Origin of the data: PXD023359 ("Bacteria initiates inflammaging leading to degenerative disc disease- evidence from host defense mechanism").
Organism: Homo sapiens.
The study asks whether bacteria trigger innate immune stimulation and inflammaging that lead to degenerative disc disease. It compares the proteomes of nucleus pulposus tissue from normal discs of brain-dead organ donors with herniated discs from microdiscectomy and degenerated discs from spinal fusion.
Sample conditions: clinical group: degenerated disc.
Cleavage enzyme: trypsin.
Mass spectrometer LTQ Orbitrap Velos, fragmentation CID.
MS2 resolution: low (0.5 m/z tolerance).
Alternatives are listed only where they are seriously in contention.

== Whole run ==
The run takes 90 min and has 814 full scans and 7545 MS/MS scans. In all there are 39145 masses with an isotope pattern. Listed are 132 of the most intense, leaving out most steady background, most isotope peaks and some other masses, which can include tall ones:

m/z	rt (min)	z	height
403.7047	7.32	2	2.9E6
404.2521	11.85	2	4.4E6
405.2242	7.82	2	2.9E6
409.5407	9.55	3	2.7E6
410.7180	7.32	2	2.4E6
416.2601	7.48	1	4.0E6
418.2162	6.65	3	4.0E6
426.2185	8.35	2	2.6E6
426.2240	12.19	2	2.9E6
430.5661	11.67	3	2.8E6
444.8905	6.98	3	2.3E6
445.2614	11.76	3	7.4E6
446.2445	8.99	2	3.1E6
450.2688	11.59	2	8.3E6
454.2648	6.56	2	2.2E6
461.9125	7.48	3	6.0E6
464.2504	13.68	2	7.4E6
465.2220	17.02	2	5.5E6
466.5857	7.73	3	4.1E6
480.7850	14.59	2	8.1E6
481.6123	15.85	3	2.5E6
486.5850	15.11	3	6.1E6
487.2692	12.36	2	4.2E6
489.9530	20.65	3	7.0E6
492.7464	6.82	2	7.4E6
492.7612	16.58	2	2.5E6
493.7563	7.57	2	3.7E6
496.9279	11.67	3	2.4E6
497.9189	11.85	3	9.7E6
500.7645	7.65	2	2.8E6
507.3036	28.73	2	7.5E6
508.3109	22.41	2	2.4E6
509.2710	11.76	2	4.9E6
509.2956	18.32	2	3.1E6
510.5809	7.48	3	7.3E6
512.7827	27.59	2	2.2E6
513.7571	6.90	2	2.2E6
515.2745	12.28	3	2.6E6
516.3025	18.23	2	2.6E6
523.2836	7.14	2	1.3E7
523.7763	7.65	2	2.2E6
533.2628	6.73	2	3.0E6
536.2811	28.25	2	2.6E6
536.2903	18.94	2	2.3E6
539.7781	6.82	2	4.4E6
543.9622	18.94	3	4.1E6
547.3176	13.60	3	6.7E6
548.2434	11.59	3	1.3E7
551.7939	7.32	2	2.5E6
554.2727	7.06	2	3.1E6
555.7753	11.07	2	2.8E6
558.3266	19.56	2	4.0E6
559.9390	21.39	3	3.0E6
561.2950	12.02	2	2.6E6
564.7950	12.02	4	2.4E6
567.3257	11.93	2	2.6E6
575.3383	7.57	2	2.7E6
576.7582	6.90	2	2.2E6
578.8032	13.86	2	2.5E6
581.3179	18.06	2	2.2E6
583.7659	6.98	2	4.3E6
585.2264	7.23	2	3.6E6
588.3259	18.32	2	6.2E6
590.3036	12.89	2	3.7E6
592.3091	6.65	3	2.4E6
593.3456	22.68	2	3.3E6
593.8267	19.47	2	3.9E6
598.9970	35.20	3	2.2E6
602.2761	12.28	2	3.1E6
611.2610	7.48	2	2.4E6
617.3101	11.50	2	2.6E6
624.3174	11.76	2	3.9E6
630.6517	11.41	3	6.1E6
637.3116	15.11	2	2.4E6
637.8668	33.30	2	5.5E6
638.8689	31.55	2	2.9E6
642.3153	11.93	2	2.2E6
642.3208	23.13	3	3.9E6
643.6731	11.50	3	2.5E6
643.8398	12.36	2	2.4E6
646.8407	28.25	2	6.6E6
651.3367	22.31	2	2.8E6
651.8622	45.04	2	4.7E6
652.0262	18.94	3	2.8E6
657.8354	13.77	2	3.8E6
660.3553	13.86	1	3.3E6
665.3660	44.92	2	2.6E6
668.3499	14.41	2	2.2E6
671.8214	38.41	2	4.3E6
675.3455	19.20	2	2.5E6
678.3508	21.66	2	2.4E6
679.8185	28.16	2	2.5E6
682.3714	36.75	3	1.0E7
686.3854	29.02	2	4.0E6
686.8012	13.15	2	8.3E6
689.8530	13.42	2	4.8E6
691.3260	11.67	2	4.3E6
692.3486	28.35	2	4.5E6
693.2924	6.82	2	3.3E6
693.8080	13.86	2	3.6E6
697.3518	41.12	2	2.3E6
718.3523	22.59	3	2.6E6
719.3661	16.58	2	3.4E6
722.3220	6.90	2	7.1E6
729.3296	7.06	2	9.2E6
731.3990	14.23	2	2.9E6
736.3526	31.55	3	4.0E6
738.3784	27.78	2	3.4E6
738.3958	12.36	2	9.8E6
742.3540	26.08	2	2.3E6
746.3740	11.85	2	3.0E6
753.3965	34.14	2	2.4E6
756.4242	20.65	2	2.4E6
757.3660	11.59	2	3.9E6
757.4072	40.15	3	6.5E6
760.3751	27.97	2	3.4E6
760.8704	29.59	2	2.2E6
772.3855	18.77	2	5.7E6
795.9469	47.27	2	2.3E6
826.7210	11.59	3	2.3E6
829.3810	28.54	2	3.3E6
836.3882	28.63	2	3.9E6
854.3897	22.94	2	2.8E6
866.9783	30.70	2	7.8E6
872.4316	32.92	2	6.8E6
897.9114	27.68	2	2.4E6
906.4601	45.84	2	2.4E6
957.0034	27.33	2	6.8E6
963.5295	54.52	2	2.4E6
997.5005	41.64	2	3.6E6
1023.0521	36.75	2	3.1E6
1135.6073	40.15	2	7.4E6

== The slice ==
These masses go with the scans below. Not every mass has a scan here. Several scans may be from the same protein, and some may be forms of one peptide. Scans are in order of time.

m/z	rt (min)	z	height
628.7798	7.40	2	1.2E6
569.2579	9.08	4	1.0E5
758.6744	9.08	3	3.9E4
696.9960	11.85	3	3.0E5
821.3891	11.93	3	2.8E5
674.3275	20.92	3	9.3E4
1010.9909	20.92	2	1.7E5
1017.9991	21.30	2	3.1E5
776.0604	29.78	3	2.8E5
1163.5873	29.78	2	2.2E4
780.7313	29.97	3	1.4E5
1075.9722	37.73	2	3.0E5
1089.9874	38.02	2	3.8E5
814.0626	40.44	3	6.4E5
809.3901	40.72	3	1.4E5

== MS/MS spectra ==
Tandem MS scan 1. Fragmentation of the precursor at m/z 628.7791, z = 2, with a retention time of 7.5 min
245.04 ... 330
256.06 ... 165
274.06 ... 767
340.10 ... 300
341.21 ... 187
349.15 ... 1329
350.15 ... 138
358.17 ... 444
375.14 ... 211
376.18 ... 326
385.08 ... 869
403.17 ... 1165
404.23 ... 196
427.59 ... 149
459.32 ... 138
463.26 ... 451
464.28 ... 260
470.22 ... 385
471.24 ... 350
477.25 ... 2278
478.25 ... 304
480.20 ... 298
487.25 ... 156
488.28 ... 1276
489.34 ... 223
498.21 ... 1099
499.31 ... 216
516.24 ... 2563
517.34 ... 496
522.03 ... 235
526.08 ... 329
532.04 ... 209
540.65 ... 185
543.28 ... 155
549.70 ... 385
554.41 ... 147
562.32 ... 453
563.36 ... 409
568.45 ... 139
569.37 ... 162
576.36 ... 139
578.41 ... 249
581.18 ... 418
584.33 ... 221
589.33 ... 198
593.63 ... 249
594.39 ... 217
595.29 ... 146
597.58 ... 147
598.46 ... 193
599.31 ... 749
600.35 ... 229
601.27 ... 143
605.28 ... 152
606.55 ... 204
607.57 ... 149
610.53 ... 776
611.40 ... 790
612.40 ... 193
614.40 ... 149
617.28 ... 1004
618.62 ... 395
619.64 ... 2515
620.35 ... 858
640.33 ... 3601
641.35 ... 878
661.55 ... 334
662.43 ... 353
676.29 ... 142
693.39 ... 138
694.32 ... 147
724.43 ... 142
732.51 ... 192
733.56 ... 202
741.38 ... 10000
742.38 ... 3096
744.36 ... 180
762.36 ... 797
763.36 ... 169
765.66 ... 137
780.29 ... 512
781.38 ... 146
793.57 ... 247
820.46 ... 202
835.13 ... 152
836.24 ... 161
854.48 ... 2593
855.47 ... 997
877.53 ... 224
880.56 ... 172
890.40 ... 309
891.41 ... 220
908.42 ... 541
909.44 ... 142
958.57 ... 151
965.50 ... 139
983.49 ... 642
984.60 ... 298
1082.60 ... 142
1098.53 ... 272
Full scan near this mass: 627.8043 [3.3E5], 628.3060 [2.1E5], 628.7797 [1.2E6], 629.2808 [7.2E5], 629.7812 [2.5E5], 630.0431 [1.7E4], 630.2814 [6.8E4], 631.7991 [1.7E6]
Matched peaks: y5 = 741.38, y4 = 640.33, y5 13C = 742.38, y6 = 854.48, b5 = 516.24, precursor-H2O++ = 619.64, y3 = 477.25, y2 = 349.15, a5 = 488.28, b4 = 403.17, b5-H2O = 498.21, b6 = 617.28, y6 13C = 855.47, y4 13C = 641.35, b4-H2O = 385.08, b7-H2O = 762.36, b3 = 274.06, b6-H2O = 599.31, y7 = 983.49, b8 = 908.42, b7 = 780.29, b5 13C = 517.34, b8-H2O = 890.40, y3 13C = 478.25, y7 13C = 984.60, y8 = 1098.53, b6-H2O 13C = 600.35, b5-H2O 13C = 499.31, a4 = 375.14, b4 13C = 404.23, b7-H2O 13C = 763.36, b7 13C = 781.38, b8 13C = 909.44, y2 13C = 350.15
Rank 1: TGDEITYQC(+71.04)R
P(correct): 0.90
Source protein: Complement factor H (CFH, P08603)

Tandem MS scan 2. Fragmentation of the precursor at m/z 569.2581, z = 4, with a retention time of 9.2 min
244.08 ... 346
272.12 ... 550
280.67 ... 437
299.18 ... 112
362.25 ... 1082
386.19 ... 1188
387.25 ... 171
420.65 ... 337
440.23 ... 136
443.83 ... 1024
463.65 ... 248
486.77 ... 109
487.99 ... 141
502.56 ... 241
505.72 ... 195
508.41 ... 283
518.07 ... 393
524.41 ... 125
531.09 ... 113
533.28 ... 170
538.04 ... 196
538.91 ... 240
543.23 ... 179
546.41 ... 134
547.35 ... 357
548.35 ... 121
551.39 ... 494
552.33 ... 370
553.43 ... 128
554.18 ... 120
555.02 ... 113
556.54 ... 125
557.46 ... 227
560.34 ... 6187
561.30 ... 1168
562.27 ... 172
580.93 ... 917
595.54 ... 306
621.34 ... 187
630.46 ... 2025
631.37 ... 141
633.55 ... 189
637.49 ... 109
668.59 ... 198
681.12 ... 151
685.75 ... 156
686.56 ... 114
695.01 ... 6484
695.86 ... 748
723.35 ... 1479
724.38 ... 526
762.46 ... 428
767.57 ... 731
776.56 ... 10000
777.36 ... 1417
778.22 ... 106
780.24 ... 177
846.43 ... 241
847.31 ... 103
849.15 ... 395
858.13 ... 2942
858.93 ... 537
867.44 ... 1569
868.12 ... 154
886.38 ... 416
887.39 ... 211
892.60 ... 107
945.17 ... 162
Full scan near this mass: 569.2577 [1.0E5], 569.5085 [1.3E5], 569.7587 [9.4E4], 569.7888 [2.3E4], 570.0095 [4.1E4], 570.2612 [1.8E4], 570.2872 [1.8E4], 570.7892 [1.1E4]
Matched peaks: b13++ = 776.56, b12++ = 695.01, y4 = 560.34, b14++ = 858.13, b11++ = 630.46, y5 = 723.35, y3 = 386.19, y4 13C = 561.30, y5++ = 362.25, y6++ = 443.83, b10++ = 580.93, y2 = 272.12, y5 13C = 724.38, y4++ = 280.67, y6 = 886.38, y7++ = 508.41, y6 13C = 887.39, y3 13C = 387.25
Rank 1: TKEEYGHSEVVEYYC(+71.04)NPR
P(correct): 0.90
Source protein: Complement factor H (CFH, P08603)

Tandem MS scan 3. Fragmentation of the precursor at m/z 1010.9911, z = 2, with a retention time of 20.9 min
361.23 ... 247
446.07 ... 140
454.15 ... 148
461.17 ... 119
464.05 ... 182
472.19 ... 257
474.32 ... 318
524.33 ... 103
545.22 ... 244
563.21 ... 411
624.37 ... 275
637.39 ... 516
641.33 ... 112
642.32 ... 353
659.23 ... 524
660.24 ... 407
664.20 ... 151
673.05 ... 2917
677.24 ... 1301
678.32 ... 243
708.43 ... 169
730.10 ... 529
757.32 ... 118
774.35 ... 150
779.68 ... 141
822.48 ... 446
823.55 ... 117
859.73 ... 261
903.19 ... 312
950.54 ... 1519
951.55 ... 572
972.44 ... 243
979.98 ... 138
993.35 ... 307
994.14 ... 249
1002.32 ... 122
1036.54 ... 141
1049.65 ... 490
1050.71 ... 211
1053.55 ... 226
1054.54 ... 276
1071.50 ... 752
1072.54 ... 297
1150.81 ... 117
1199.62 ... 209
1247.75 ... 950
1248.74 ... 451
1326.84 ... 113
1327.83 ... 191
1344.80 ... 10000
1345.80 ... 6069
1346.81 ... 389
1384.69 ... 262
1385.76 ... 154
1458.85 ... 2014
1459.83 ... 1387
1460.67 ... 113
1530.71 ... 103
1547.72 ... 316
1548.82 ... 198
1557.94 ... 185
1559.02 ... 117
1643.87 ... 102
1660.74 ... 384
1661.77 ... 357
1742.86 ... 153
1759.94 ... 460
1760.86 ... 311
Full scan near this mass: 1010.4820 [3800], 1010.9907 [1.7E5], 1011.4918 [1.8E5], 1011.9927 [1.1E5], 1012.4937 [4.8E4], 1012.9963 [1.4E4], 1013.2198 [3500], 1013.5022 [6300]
Matched peaks: y12 = 1344.80, y12 13C = 1345.80, y12++ = 673.05, y13 = 1458.85, y8 = 950.54, y13 13C = 1459.83, b6 = 677.24, y11 = 1247.75, b10 = 1071.50, y8 13C = 951.55, y13++ = 730.10, b6-H2O = 659.23, y5 = 637.39, y9 = 1049.65, b16 = 1759.94, y11 13C = 1248.74, y7 = 822.48, b5 = 563.21, b15 = 1660.74, b15 13C = 1661.77, y4 = 474.32, b14 = 1547.72, y16++ = 903.19, b16 13C = 1760.86, b10 13C = 1072.54, b10-NH3 = 1054.54, y11++ = 624.37, b13 = 1384.69, y3 = 361.23, b5-H2O = 545.22, b9 = 972.44, b6 13C = 678.32, b10-H2O = 1053.55, y9 13C = 1050.71, b11 = 1199.62, b14 13C = 1548.82, y6 = 708.43, b13 13C = 1385.76, b16-NH3 = 1742.86, b7 = 774.35, b7-NH3 = 757.32, y7 13C = 823.55, b14-NH3 = 1530.71
Rank 1: DTSC(+57.02)VNPPTVQNAYIVSR
P(correct): 0.99
Source protein: Complement factor H (CFH, P08603)

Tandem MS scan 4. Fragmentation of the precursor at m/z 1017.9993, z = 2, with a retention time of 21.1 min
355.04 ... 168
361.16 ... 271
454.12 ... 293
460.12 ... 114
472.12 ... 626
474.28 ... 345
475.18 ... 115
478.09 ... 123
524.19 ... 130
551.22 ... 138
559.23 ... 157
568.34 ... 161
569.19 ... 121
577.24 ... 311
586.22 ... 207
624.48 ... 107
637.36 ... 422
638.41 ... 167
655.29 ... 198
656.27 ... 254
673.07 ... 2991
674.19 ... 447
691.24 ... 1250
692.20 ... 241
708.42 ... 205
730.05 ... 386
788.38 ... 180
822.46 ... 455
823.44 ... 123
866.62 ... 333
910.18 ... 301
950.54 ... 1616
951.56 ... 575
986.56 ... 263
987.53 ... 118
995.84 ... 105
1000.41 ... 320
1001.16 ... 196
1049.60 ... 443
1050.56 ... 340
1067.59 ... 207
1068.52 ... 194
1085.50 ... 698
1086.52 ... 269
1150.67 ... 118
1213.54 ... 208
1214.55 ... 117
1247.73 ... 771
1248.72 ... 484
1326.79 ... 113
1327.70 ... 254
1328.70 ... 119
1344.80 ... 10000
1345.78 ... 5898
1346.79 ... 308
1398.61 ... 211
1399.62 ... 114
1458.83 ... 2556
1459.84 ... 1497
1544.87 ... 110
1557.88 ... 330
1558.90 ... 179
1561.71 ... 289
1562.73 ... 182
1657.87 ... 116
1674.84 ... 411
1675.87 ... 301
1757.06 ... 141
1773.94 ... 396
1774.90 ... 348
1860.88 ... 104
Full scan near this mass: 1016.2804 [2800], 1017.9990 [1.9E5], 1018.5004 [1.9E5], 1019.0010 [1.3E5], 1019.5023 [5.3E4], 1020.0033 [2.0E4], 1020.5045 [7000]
Matched peaks: -
Rank 1: no peptide assigned

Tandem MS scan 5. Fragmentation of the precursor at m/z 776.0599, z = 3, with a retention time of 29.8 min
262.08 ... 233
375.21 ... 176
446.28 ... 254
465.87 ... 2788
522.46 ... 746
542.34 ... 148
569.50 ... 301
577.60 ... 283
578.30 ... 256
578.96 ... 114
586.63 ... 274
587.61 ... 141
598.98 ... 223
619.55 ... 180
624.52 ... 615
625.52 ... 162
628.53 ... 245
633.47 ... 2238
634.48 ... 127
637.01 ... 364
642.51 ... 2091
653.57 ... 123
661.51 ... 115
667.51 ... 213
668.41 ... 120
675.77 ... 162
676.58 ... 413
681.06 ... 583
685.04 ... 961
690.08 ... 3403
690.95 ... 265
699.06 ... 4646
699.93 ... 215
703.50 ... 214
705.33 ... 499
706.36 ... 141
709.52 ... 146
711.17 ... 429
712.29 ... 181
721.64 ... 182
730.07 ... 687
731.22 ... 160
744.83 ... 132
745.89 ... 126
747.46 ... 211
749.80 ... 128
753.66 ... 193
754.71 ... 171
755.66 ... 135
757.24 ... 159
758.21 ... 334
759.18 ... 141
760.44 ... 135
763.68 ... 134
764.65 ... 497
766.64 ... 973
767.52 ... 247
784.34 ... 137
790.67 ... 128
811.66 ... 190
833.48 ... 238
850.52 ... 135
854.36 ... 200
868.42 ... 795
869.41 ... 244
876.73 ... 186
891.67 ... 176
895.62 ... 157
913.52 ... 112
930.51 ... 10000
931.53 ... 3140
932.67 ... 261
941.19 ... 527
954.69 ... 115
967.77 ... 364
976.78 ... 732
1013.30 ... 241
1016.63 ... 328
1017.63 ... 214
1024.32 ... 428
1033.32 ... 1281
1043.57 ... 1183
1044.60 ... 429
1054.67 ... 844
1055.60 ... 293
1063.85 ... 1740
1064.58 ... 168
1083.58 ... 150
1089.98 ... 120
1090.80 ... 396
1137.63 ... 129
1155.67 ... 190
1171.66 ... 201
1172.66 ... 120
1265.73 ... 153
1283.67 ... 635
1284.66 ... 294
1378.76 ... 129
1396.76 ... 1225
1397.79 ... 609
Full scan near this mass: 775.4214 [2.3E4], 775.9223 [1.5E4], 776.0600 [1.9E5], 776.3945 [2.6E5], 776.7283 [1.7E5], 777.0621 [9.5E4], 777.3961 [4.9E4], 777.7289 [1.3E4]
Matched peaks: y8 = 930.51, b12++ = 699.06, b12-H2O++ = 690.08, y8 13C = 931.53, y8++ = 465.87, b11-H2O++ = 633.47, b11++ = 642.51, y18++ = 1063.85, b18++ = 1033.32, b12 = 1396.76, y9 = 1043.57, b9 or y18-H2O++ = 1054.67, b8 = 868.42, y9++ = 522.46, y12++ = 730.07, b11 = 1283.67, b12 13C = 1397.79, b16++ = 941.19, y6 = 705.33, y9 13C = 1044.60, b19++ = 1090.80, y11++ = 637.01, b11 13C = 1284.66, y4 = 446.28, b8 13C = 869.41, y7 = 833.48, y2 = 262.08, y10 = 1171.66, y6 13C = 706.36, y10 13C = 1172.66
Rank 1: SITC(+57.02)IHGVWTQLPQC(+57.02)VAIDK
P(correct): 0.99
Source protein: Complement factor H (CFH, P08603)

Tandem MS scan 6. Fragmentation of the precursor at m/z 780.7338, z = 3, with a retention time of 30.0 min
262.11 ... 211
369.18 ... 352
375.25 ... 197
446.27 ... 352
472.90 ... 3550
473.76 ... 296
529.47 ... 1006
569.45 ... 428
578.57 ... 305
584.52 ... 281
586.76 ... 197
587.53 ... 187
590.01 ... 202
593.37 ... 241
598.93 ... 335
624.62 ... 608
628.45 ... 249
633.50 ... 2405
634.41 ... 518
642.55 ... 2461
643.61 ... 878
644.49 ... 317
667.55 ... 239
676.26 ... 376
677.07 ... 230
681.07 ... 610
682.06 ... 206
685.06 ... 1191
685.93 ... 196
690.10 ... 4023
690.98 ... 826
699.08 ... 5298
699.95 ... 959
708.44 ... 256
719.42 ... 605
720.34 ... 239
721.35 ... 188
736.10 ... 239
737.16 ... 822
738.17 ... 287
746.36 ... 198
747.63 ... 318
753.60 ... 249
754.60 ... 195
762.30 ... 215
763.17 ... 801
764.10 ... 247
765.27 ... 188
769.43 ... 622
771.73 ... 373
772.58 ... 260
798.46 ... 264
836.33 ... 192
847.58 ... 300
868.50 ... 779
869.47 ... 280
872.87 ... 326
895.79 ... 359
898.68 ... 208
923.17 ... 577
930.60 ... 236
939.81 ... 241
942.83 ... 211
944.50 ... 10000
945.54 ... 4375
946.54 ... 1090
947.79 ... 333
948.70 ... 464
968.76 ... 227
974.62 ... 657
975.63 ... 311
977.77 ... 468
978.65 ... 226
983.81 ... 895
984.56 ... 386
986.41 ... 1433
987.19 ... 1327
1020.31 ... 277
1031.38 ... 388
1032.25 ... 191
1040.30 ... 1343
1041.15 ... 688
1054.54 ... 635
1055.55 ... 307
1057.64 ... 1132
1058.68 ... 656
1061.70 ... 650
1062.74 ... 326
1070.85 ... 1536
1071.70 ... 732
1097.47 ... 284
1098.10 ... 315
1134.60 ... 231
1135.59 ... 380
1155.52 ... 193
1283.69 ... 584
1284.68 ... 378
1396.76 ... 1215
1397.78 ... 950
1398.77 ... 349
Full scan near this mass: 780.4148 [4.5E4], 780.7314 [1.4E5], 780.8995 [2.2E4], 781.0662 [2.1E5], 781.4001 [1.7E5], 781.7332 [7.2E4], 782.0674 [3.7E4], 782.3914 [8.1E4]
Relative to scan 5, the neutral mass is about 14.02 Da heavier. Recurring here: that scan's b8, b11, b11++, b12, b12++, y2 and y4. Shifted by that mass, divided by the ion's charge: that scan's b18++ to 1040.30, y6 to 719.42, y7 to 847.58, y8 to 944.50, y8++ to 472.90.
Matched peaks: y8 = 944.50, b12++ = 699.08, y8 13C = 945.54, b12-H2O++ = 690.10, y8++ = 472.90, b11++ = 642.55, b11-H2O++ = 633.50, y18++ = 1070.85, b18++ = 1040.30, b12 = 1396.76, y9 = 1057.64, y9++ = 529.47, b12 13C = 1397.78, b17++ = 983.81, y12++ = 737.16, b8 = 868.50, y9 13C = 1058.68, b9 = 1054.54, b7 = 769.43, y6 = 719.42, b11 = 1283.69, b11 13C = 1284.68, y4 = 446.27, b9 13C = 1055.55, y7 = 847.58, b8 13C = 869.47, y17++ = 1020.31, y10++ = 593.37, y6 13C = 720.34, y2 = 262.11, y3 = 375.25, b10 = 1155.52
Rank 1: SITC(+57.02)IHGVWTQLPQC(+71.04)VAIDK
P(correct): 0.90
Source protein: Complement factor H (CFH, P08603)

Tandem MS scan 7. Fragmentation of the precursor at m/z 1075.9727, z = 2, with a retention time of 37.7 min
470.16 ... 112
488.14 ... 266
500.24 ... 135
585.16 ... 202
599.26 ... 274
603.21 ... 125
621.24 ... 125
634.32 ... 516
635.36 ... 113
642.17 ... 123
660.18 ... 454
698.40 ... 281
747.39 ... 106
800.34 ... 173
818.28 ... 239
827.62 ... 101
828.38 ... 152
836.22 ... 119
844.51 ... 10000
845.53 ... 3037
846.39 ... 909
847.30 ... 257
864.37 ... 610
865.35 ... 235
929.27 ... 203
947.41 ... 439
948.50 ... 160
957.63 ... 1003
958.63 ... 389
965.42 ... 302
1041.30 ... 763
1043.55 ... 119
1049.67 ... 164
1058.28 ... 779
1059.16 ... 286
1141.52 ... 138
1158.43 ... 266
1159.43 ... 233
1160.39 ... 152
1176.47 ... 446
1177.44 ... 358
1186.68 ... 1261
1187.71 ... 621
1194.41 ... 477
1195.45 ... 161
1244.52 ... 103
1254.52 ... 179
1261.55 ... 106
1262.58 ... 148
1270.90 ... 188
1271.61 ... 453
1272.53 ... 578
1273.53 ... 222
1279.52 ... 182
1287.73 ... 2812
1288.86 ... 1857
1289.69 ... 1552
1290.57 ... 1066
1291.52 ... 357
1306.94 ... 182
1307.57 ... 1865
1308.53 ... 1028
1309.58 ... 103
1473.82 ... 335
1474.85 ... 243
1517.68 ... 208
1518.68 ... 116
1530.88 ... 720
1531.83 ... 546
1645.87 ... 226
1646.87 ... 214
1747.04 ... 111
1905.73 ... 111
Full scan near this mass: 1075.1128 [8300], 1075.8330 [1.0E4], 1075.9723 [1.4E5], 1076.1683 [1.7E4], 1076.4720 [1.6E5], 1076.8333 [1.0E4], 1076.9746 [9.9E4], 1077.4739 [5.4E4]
Matched peaks: y7 = 844.51, y7 13C = 845.53, y11 = 1287.73, b11 = 1307.57, y11 13C = 1288.86, y10 = 1186.68, b11 13C = 1308.53, y8 = 957.63, y13 = 1530.88, y10 13C = 1187.71, b7 = 864.37, y13 13C = 1531.83, y5 = 634.32, b10 = 1194.41, b6-H2O = 660.18, b10-H2O = 1176.47, b8-H2O = 947.41, y8 13C = 958.63, y12 = 1473.82, b8 = 965.42, b4-H2O = 488.14, y12 13C = 1474.85, b7 13C = 865.35, y14 = 1645.87, y14 13C = 1646.87, b13 = 1517.68, b10 13C = 1195.45, b8-H2O 13C = 948.50, b5 = 621.24, b5-H2O = 603.21, b13 13C = 1518.68, y5 13C = 635.36
Rank 1: EC(+57.02)DTDGWTNDIPIC(+57.02)EVVK
P(correct): 0.99
Source protein: Complement factor H (CFH, P08603)

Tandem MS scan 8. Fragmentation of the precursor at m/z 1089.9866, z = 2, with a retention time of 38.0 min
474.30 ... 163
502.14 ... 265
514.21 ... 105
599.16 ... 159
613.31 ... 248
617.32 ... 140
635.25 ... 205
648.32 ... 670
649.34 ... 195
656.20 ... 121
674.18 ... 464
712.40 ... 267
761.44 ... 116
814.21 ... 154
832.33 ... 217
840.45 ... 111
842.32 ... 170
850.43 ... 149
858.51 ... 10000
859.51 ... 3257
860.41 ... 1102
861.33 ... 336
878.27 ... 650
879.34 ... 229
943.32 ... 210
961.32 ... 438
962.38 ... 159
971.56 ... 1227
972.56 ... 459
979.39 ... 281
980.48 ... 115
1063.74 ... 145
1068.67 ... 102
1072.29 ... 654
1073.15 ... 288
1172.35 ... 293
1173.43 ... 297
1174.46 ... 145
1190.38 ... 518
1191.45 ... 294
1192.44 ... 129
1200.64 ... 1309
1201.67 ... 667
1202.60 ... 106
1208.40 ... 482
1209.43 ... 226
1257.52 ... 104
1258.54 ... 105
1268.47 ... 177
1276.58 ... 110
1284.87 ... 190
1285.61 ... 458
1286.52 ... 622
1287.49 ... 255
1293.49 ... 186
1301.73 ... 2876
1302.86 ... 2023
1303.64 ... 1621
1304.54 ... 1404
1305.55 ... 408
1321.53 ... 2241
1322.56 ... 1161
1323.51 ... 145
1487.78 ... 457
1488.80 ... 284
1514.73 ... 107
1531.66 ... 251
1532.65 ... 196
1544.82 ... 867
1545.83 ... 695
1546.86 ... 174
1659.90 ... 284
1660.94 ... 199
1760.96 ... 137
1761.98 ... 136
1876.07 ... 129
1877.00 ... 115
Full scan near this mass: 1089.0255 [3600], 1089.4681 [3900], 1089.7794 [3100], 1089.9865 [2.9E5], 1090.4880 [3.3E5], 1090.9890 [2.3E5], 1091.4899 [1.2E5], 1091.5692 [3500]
Matched peaks: y7 = 858.51, y7 13C = 859.51, y11 = 1301.73, b11 = 1321.53, y11 13C = 1302.86, y10 = 1200.64, y8 = 971.56, b11 13C = 1322.56, y13 = 1544.82, y13 13C = 1545.83, y5 = 648.32, y10 13C = 1201.67, b7 = 878.27, b10-H2O = 1190.38, b10 = 1208.40, b6-H2O = 674.18, y8 13C = 972.56, y12 = 1487.78, b8-H2O = 961.32, y14 = 1659.90, y12 13C = 1488.80, b8 = 979.39, b4-H2O = 502.14, b13 = 1531.66, b7 13C = 879.34, b10 13C = 1209.43, b5 = 635.25, y14 13C = 1660.94, b13 13C = 1532.65, y5 13C = 649.34, b8-H2O 13C = 962.38, y6 = 761.44, b8 13C = 980.48
Rank 1: E(+14.02)C(+57.02)DTDGWTNDIPIC(+57.02)E(+14.02)VVK
P(correct): 0.75
Runners-up: EC(+57.02)D(+14.02)TDGWTNDIPIC(+57.02)E(+14.02)VVK (0.10)
Positional isomers that this scan does not fully resolve.
Source protein: Complement factor H (CFH, P08603)

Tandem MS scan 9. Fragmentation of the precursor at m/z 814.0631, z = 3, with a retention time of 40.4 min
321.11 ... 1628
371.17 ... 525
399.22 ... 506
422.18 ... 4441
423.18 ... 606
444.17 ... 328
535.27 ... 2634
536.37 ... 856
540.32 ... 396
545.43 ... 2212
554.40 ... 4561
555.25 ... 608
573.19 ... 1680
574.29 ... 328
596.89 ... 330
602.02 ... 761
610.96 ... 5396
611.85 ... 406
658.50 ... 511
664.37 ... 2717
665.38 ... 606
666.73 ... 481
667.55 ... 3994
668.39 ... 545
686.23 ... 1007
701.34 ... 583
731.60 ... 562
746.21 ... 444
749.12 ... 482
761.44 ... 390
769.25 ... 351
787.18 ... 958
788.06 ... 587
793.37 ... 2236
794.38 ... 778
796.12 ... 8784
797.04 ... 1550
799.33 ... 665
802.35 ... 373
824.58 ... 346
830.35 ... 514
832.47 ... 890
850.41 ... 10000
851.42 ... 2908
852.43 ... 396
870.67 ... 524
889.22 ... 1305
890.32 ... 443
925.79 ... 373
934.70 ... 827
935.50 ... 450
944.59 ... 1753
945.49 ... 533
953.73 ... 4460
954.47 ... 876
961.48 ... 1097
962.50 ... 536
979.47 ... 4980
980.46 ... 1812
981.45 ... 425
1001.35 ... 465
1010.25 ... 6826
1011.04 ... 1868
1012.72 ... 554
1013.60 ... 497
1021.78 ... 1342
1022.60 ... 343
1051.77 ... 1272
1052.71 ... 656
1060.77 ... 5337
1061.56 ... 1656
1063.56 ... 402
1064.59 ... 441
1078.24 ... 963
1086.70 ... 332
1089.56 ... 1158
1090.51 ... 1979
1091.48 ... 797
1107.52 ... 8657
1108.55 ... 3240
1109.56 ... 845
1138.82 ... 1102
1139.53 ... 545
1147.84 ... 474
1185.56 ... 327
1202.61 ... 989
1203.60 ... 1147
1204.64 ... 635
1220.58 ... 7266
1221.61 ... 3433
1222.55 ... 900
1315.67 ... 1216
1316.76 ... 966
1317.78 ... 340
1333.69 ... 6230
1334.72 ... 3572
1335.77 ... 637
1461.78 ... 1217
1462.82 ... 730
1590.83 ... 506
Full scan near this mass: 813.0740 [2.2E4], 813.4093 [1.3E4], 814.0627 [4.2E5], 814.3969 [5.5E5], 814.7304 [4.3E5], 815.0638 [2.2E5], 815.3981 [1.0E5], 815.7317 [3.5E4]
Matched peaks: -
Rank 1: not identified

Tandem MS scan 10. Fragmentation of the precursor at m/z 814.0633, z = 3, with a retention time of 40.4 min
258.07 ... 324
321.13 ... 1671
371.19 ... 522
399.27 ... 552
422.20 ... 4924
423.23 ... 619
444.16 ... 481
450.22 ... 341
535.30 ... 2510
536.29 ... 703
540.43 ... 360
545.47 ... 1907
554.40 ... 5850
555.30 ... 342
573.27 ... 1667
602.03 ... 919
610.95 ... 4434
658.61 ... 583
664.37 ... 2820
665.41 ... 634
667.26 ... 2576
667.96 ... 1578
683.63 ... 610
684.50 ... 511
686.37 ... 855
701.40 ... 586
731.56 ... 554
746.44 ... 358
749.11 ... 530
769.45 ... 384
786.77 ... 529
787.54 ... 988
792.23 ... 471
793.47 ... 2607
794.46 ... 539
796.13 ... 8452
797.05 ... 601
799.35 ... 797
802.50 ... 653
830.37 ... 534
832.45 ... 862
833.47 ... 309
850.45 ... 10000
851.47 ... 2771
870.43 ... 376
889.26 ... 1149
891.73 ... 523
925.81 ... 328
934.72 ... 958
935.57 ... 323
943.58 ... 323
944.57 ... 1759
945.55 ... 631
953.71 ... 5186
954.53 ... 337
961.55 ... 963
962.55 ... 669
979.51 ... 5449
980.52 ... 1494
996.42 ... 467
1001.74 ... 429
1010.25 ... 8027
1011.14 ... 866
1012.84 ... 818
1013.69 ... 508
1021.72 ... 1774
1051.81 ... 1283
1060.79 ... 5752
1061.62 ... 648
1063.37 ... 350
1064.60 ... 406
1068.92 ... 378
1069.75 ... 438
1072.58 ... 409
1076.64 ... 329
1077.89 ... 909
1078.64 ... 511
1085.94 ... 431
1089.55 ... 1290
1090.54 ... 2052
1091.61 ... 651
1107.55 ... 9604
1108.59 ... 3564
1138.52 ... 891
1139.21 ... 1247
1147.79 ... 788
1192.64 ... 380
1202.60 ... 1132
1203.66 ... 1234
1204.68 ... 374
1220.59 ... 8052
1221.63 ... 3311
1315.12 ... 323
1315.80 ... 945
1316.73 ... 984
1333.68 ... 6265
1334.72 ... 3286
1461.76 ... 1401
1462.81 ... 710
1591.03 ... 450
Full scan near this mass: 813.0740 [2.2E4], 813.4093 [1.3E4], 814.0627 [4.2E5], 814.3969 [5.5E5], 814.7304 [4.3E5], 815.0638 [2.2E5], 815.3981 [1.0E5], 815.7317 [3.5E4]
Matched peaks: -
Rank 1: no reliable match

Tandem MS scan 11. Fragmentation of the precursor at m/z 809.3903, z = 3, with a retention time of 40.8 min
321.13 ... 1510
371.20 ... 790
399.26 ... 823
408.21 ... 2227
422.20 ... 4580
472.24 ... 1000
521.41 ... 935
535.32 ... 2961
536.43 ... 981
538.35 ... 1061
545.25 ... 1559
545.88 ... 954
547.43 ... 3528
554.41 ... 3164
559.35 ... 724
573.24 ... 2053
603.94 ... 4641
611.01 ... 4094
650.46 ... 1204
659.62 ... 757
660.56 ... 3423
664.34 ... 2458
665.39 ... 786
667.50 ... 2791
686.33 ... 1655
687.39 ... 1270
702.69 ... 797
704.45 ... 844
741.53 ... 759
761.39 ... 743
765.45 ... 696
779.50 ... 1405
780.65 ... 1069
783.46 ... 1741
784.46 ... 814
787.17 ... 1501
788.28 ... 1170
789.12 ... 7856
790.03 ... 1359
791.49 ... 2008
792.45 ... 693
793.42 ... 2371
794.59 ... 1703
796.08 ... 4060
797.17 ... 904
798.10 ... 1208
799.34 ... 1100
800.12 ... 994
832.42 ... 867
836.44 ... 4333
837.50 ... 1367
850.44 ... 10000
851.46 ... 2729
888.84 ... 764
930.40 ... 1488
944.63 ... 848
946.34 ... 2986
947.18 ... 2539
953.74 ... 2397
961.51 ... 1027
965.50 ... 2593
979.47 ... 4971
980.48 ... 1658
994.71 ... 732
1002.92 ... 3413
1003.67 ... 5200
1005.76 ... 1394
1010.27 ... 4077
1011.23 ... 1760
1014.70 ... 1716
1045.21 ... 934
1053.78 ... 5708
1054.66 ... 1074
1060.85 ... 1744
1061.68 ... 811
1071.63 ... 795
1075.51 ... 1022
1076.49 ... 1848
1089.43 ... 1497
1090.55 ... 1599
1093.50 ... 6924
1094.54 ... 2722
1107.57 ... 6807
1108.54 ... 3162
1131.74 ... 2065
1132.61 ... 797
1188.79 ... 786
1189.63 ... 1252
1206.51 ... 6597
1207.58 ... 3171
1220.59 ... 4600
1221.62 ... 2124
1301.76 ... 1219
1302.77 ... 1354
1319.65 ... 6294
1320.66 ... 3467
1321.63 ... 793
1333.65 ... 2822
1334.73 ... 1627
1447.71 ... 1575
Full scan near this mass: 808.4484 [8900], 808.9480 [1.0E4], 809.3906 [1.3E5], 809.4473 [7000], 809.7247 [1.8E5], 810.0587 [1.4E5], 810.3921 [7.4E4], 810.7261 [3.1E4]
Matched peaks: y7 = 850.44, b13++ = 789.12, b9 = 1093.50, y9 = 1107.57, b10 = 1206.51, b11 = 1319.65, y8 = 979.47, b10++ = 603.94, y10 = 1220.59, y10++ = 611.01, b17++ = 1010.27, b11 13C = 1320.66, b11++ = 660.56, b10 13C = 1207.58, y9++ = 554.41, y9 13C = 1108.54, y11 = 1333.65, y11++ = 667.50, y7 13C = 851.46, b9 13C = 1094.54, b16++ = 953.74, y6 = 793.42, y3 = 408.21, y10 13C = 1221.62, b19-H2O++ = 1131.74, b9-NH3 = 1076.49, b18++ = 1060.85, y16++ = 1014.70, y8 13C = 980.48, y11 13C = 1334.73, b12 = 1447.71, b8 = 930.40, y5 = 650.46, b9-H2O = 1075.51, y4 = 521.41, y7-H2O = 832.42, b16-H2O++ = 944.63, b4 = 399.26, a4 = 371.20, b15++ = 888.84, b5 = 559.35
Rank 1: VSVLC(+57.02)QENYLIQEGE(+14.02)EITC(+57.02)K
P(correct): 0.30
Runners-up: VSVLC(+57.02)QENYLIQEGEE(+14.02)ITC(+57.02)K (0.20); VSVLC(+57.02)QENYLIQE(+14.02)GEEITC(+57.02)K (0.20); VSVLC(+57.02)QENYLIQEGEEITC(+57.02)K(+14.02) (0.10)
Positional isomers that this scan does not fully resolve.
Source protein: Complement factor H (CFH, P08603), if the peptide is right

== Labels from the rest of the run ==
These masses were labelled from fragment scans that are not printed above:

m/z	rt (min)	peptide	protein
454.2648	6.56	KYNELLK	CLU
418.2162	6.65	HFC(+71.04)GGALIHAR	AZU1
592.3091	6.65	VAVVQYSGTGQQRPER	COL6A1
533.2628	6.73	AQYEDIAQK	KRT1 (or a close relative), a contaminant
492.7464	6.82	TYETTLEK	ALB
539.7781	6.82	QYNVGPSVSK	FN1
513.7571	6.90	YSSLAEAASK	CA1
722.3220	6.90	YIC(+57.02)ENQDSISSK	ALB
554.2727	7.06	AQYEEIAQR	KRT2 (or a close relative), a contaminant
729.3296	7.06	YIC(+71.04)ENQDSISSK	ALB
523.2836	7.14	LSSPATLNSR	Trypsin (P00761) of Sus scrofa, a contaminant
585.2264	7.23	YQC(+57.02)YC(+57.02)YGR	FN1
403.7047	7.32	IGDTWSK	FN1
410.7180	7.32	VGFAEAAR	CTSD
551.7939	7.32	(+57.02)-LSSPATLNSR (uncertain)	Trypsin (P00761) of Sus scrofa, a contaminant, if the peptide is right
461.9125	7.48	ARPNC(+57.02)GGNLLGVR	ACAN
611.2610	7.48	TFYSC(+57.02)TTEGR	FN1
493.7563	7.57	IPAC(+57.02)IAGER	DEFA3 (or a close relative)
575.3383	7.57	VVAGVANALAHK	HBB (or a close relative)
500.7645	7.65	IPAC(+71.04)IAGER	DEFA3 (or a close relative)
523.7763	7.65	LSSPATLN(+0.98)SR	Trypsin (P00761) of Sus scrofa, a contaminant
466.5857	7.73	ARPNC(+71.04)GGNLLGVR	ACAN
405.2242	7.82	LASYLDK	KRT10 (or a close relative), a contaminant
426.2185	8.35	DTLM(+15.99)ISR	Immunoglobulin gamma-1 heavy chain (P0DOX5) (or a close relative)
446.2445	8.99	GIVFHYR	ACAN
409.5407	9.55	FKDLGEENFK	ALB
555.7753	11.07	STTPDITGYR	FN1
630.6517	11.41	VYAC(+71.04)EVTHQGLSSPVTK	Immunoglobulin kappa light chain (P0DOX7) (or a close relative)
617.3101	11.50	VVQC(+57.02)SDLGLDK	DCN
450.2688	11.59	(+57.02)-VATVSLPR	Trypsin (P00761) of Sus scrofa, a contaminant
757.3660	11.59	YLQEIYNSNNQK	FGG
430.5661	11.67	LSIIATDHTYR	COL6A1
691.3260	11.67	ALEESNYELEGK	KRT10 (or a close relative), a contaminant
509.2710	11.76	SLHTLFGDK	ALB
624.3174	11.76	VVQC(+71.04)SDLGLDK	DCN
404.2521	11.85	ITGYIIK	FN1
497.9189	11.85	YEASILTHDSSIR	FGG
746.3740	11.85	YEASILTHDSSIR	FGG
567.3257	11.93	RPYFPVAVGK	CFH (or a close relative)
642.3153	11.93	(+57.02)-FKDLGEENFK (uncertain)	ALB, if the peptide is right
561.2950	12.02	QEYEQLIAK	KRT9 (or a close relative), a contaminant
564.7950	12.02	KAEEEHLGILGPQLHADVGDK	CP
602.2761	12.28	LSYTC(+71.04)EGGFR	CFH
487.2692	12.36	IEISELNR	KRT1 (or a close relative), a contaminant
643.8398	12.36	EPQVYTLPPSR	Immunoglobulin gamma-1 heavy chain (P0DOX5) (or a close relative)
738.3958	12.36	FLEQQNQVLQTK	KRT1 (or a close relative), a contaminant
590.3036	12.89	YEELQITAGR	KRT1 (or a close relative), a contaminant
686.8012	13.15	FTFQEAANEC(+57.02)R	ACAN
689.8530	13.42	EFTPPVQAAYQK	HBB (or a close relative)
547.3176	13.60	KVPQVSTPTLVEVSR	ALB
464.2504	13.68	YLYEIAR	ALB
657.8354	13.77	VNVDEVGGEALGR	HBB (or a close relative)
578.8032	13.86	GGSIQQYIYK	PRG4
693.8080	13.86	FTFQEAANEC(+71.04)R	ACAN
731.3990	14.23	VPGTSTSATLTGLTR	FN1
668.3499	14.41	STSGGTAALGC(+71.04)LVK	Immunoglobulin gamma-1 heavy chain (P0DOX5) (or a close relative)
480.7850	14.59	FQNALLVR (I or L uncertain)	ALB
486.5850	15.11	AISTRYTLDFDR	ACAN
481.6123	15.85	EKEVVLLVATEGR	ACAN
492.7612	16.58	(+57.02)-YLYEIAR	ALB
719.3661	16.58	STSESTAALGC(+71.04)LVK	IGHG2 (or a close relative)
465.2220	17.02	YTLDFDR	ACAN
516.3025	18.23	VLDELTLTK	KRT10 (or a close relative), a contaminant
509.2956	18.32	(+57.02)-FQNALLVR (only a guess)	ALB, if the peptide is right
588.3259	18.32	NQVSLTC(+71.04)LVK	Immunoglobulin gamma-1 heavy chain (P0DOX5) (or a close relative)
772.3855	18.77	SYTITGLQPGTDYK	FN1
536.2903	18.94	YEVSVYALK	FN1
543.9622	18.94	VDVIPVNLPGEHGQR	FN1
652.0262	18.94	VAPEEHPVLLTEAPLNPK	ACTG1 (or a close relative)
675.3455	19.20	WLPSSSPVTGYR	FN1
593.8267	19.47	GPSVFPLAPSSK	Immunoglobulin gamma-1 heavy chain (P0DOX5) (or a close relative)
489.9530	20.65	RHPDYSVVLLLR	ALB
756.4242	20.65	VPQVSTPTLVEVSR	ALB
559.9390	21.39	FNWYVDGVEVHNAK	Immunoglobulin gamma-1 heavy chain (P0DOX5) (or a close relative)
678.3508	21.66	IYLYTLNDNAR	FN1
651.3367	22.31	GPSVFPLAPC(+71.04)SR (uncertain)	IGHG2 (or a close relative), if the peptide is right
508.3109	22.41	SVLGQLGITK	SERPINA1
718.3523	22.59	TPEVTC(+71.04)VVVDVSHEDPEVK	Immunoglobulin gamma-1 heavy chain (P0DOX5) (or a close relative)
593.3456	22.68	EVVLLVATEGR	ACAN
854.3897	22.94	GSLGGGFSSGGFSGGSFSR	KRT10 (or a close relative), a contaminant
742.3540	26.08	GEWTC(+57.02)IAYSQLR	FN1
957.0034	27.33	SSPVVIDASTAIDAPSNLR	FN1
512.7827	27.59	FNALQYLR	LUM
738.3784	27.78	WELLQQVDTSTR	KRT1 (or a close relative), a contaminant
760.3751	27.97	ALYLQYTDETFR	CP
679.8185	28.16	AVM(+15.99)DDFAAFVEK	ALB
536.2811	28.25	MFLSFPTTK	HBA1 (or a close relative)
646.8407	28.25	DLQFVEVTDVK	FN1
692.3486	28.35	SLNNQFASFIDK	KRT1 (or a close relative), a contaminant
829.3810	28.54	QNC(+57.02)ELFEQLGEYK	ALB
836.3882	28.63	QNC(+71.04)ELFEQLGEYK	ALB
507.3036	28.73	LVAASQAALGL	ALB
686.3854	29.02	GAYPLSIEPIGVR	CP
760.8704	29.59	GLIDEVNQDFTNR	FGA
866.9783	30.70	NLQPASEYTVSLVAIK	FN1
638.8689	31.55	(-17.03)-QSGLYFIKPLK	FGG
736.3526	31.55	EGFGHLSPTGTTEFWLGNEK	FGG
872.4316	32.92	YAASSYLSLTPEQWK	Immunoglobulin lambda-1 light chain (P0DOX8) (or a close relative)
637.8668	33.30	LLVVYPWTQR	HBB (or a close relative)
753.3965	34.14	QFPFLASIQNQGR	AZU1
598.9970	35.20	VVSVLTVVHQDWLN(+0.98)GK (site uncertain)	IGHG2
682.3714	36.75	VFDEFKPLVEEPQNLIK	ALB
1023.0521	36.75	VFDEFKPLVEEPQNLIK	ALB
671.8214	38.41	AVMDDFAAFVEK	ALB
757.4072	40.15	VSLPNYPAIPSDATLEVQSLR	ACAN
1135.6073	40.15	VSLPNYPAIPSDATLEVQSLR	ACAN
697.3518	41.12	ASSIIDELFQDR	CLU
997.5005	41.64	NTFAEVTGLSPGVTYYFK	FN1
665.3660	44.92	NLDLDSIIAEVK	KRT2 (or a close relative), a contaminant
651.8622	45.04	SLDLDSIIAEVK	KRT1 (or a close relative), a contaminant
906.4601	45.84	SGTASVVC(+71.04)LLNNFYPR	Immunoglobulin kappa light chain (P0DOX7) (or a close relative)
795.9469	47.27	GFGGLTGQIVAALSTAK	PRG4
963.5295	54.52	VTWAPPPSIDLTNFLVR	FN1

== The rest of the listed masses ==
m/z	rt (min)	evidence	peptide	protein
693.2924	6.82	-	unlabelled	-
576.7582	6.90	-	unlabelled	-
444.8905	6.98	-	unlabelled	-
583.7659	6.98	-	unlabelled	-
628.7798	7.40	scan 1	TGDEITYQC(+71.04)R	CFH
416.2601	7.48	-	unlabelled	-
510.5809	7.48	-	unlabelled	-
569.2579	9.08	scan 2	TKEEYGHSEVVEYYC(+71.04)NPR	CFH
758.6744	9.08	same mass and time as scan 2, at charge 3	TKEEYGHSEVVEYYC(+71.04)NPR	CFH
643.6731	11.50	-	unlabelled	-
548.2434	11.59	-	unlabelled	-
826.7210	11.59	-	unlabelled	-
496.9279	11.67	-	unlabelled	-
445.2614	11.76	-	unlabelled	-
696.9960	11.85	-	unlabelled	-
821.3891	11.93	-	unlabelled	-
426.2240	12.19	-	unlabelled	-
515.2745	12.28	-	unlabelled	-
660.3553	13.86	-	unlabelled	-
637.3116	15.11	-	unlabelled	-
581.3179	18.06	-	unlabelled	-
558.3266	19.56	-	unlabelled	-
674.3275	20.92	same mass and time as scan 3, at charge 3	DTSC(+57.02)VNPPTVQNAYIVSR	CFH
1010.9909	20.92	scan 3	DTSC(+57.02)VNPPTVQNAYIVSR	CFH
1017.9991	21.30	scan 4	unlabelled	-
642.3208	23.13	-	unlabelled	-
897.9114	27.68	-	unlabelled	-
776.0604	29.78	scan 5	SITC(+57.02)IHGVWTQLPQC(+57.02)VAIDK	CFH
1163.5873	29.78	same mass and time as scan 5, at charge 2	SITC(+57.02)IHGVWTQLPQC(+57.02)VAIDK	CFH
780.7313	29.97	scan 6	SITC(+57.02)IHGVWTQLPQC(+71.04)VAIDK	CFH
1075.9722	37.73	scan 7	EC(+57.02)DTDGWTNDIPIC(+57.02)EVVK	CFH
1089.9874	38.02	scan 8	E(+14.02)C(+57.02)DTDGWTNDIPIC(+57.02)E(+14.02)VVK (site uncertain)	CFH
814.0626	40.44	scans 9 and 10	unlabelled	-
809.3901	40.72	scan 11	VSVLC(+57.02)QENYLIQEGE(+14.02)EITC(+57.02)K (only a guess)	CFH, if the peptide is right

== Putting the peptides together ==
- Scans 1, 2, 3, 5, 6, 7 and 8: 5 peptides of Complement factor H (CFH, P08603). These scans cover residues 128-145, 286-295, 645-662, 730-749 and 1045-1062 of its 1231 residues. Scan 11 may belong here too.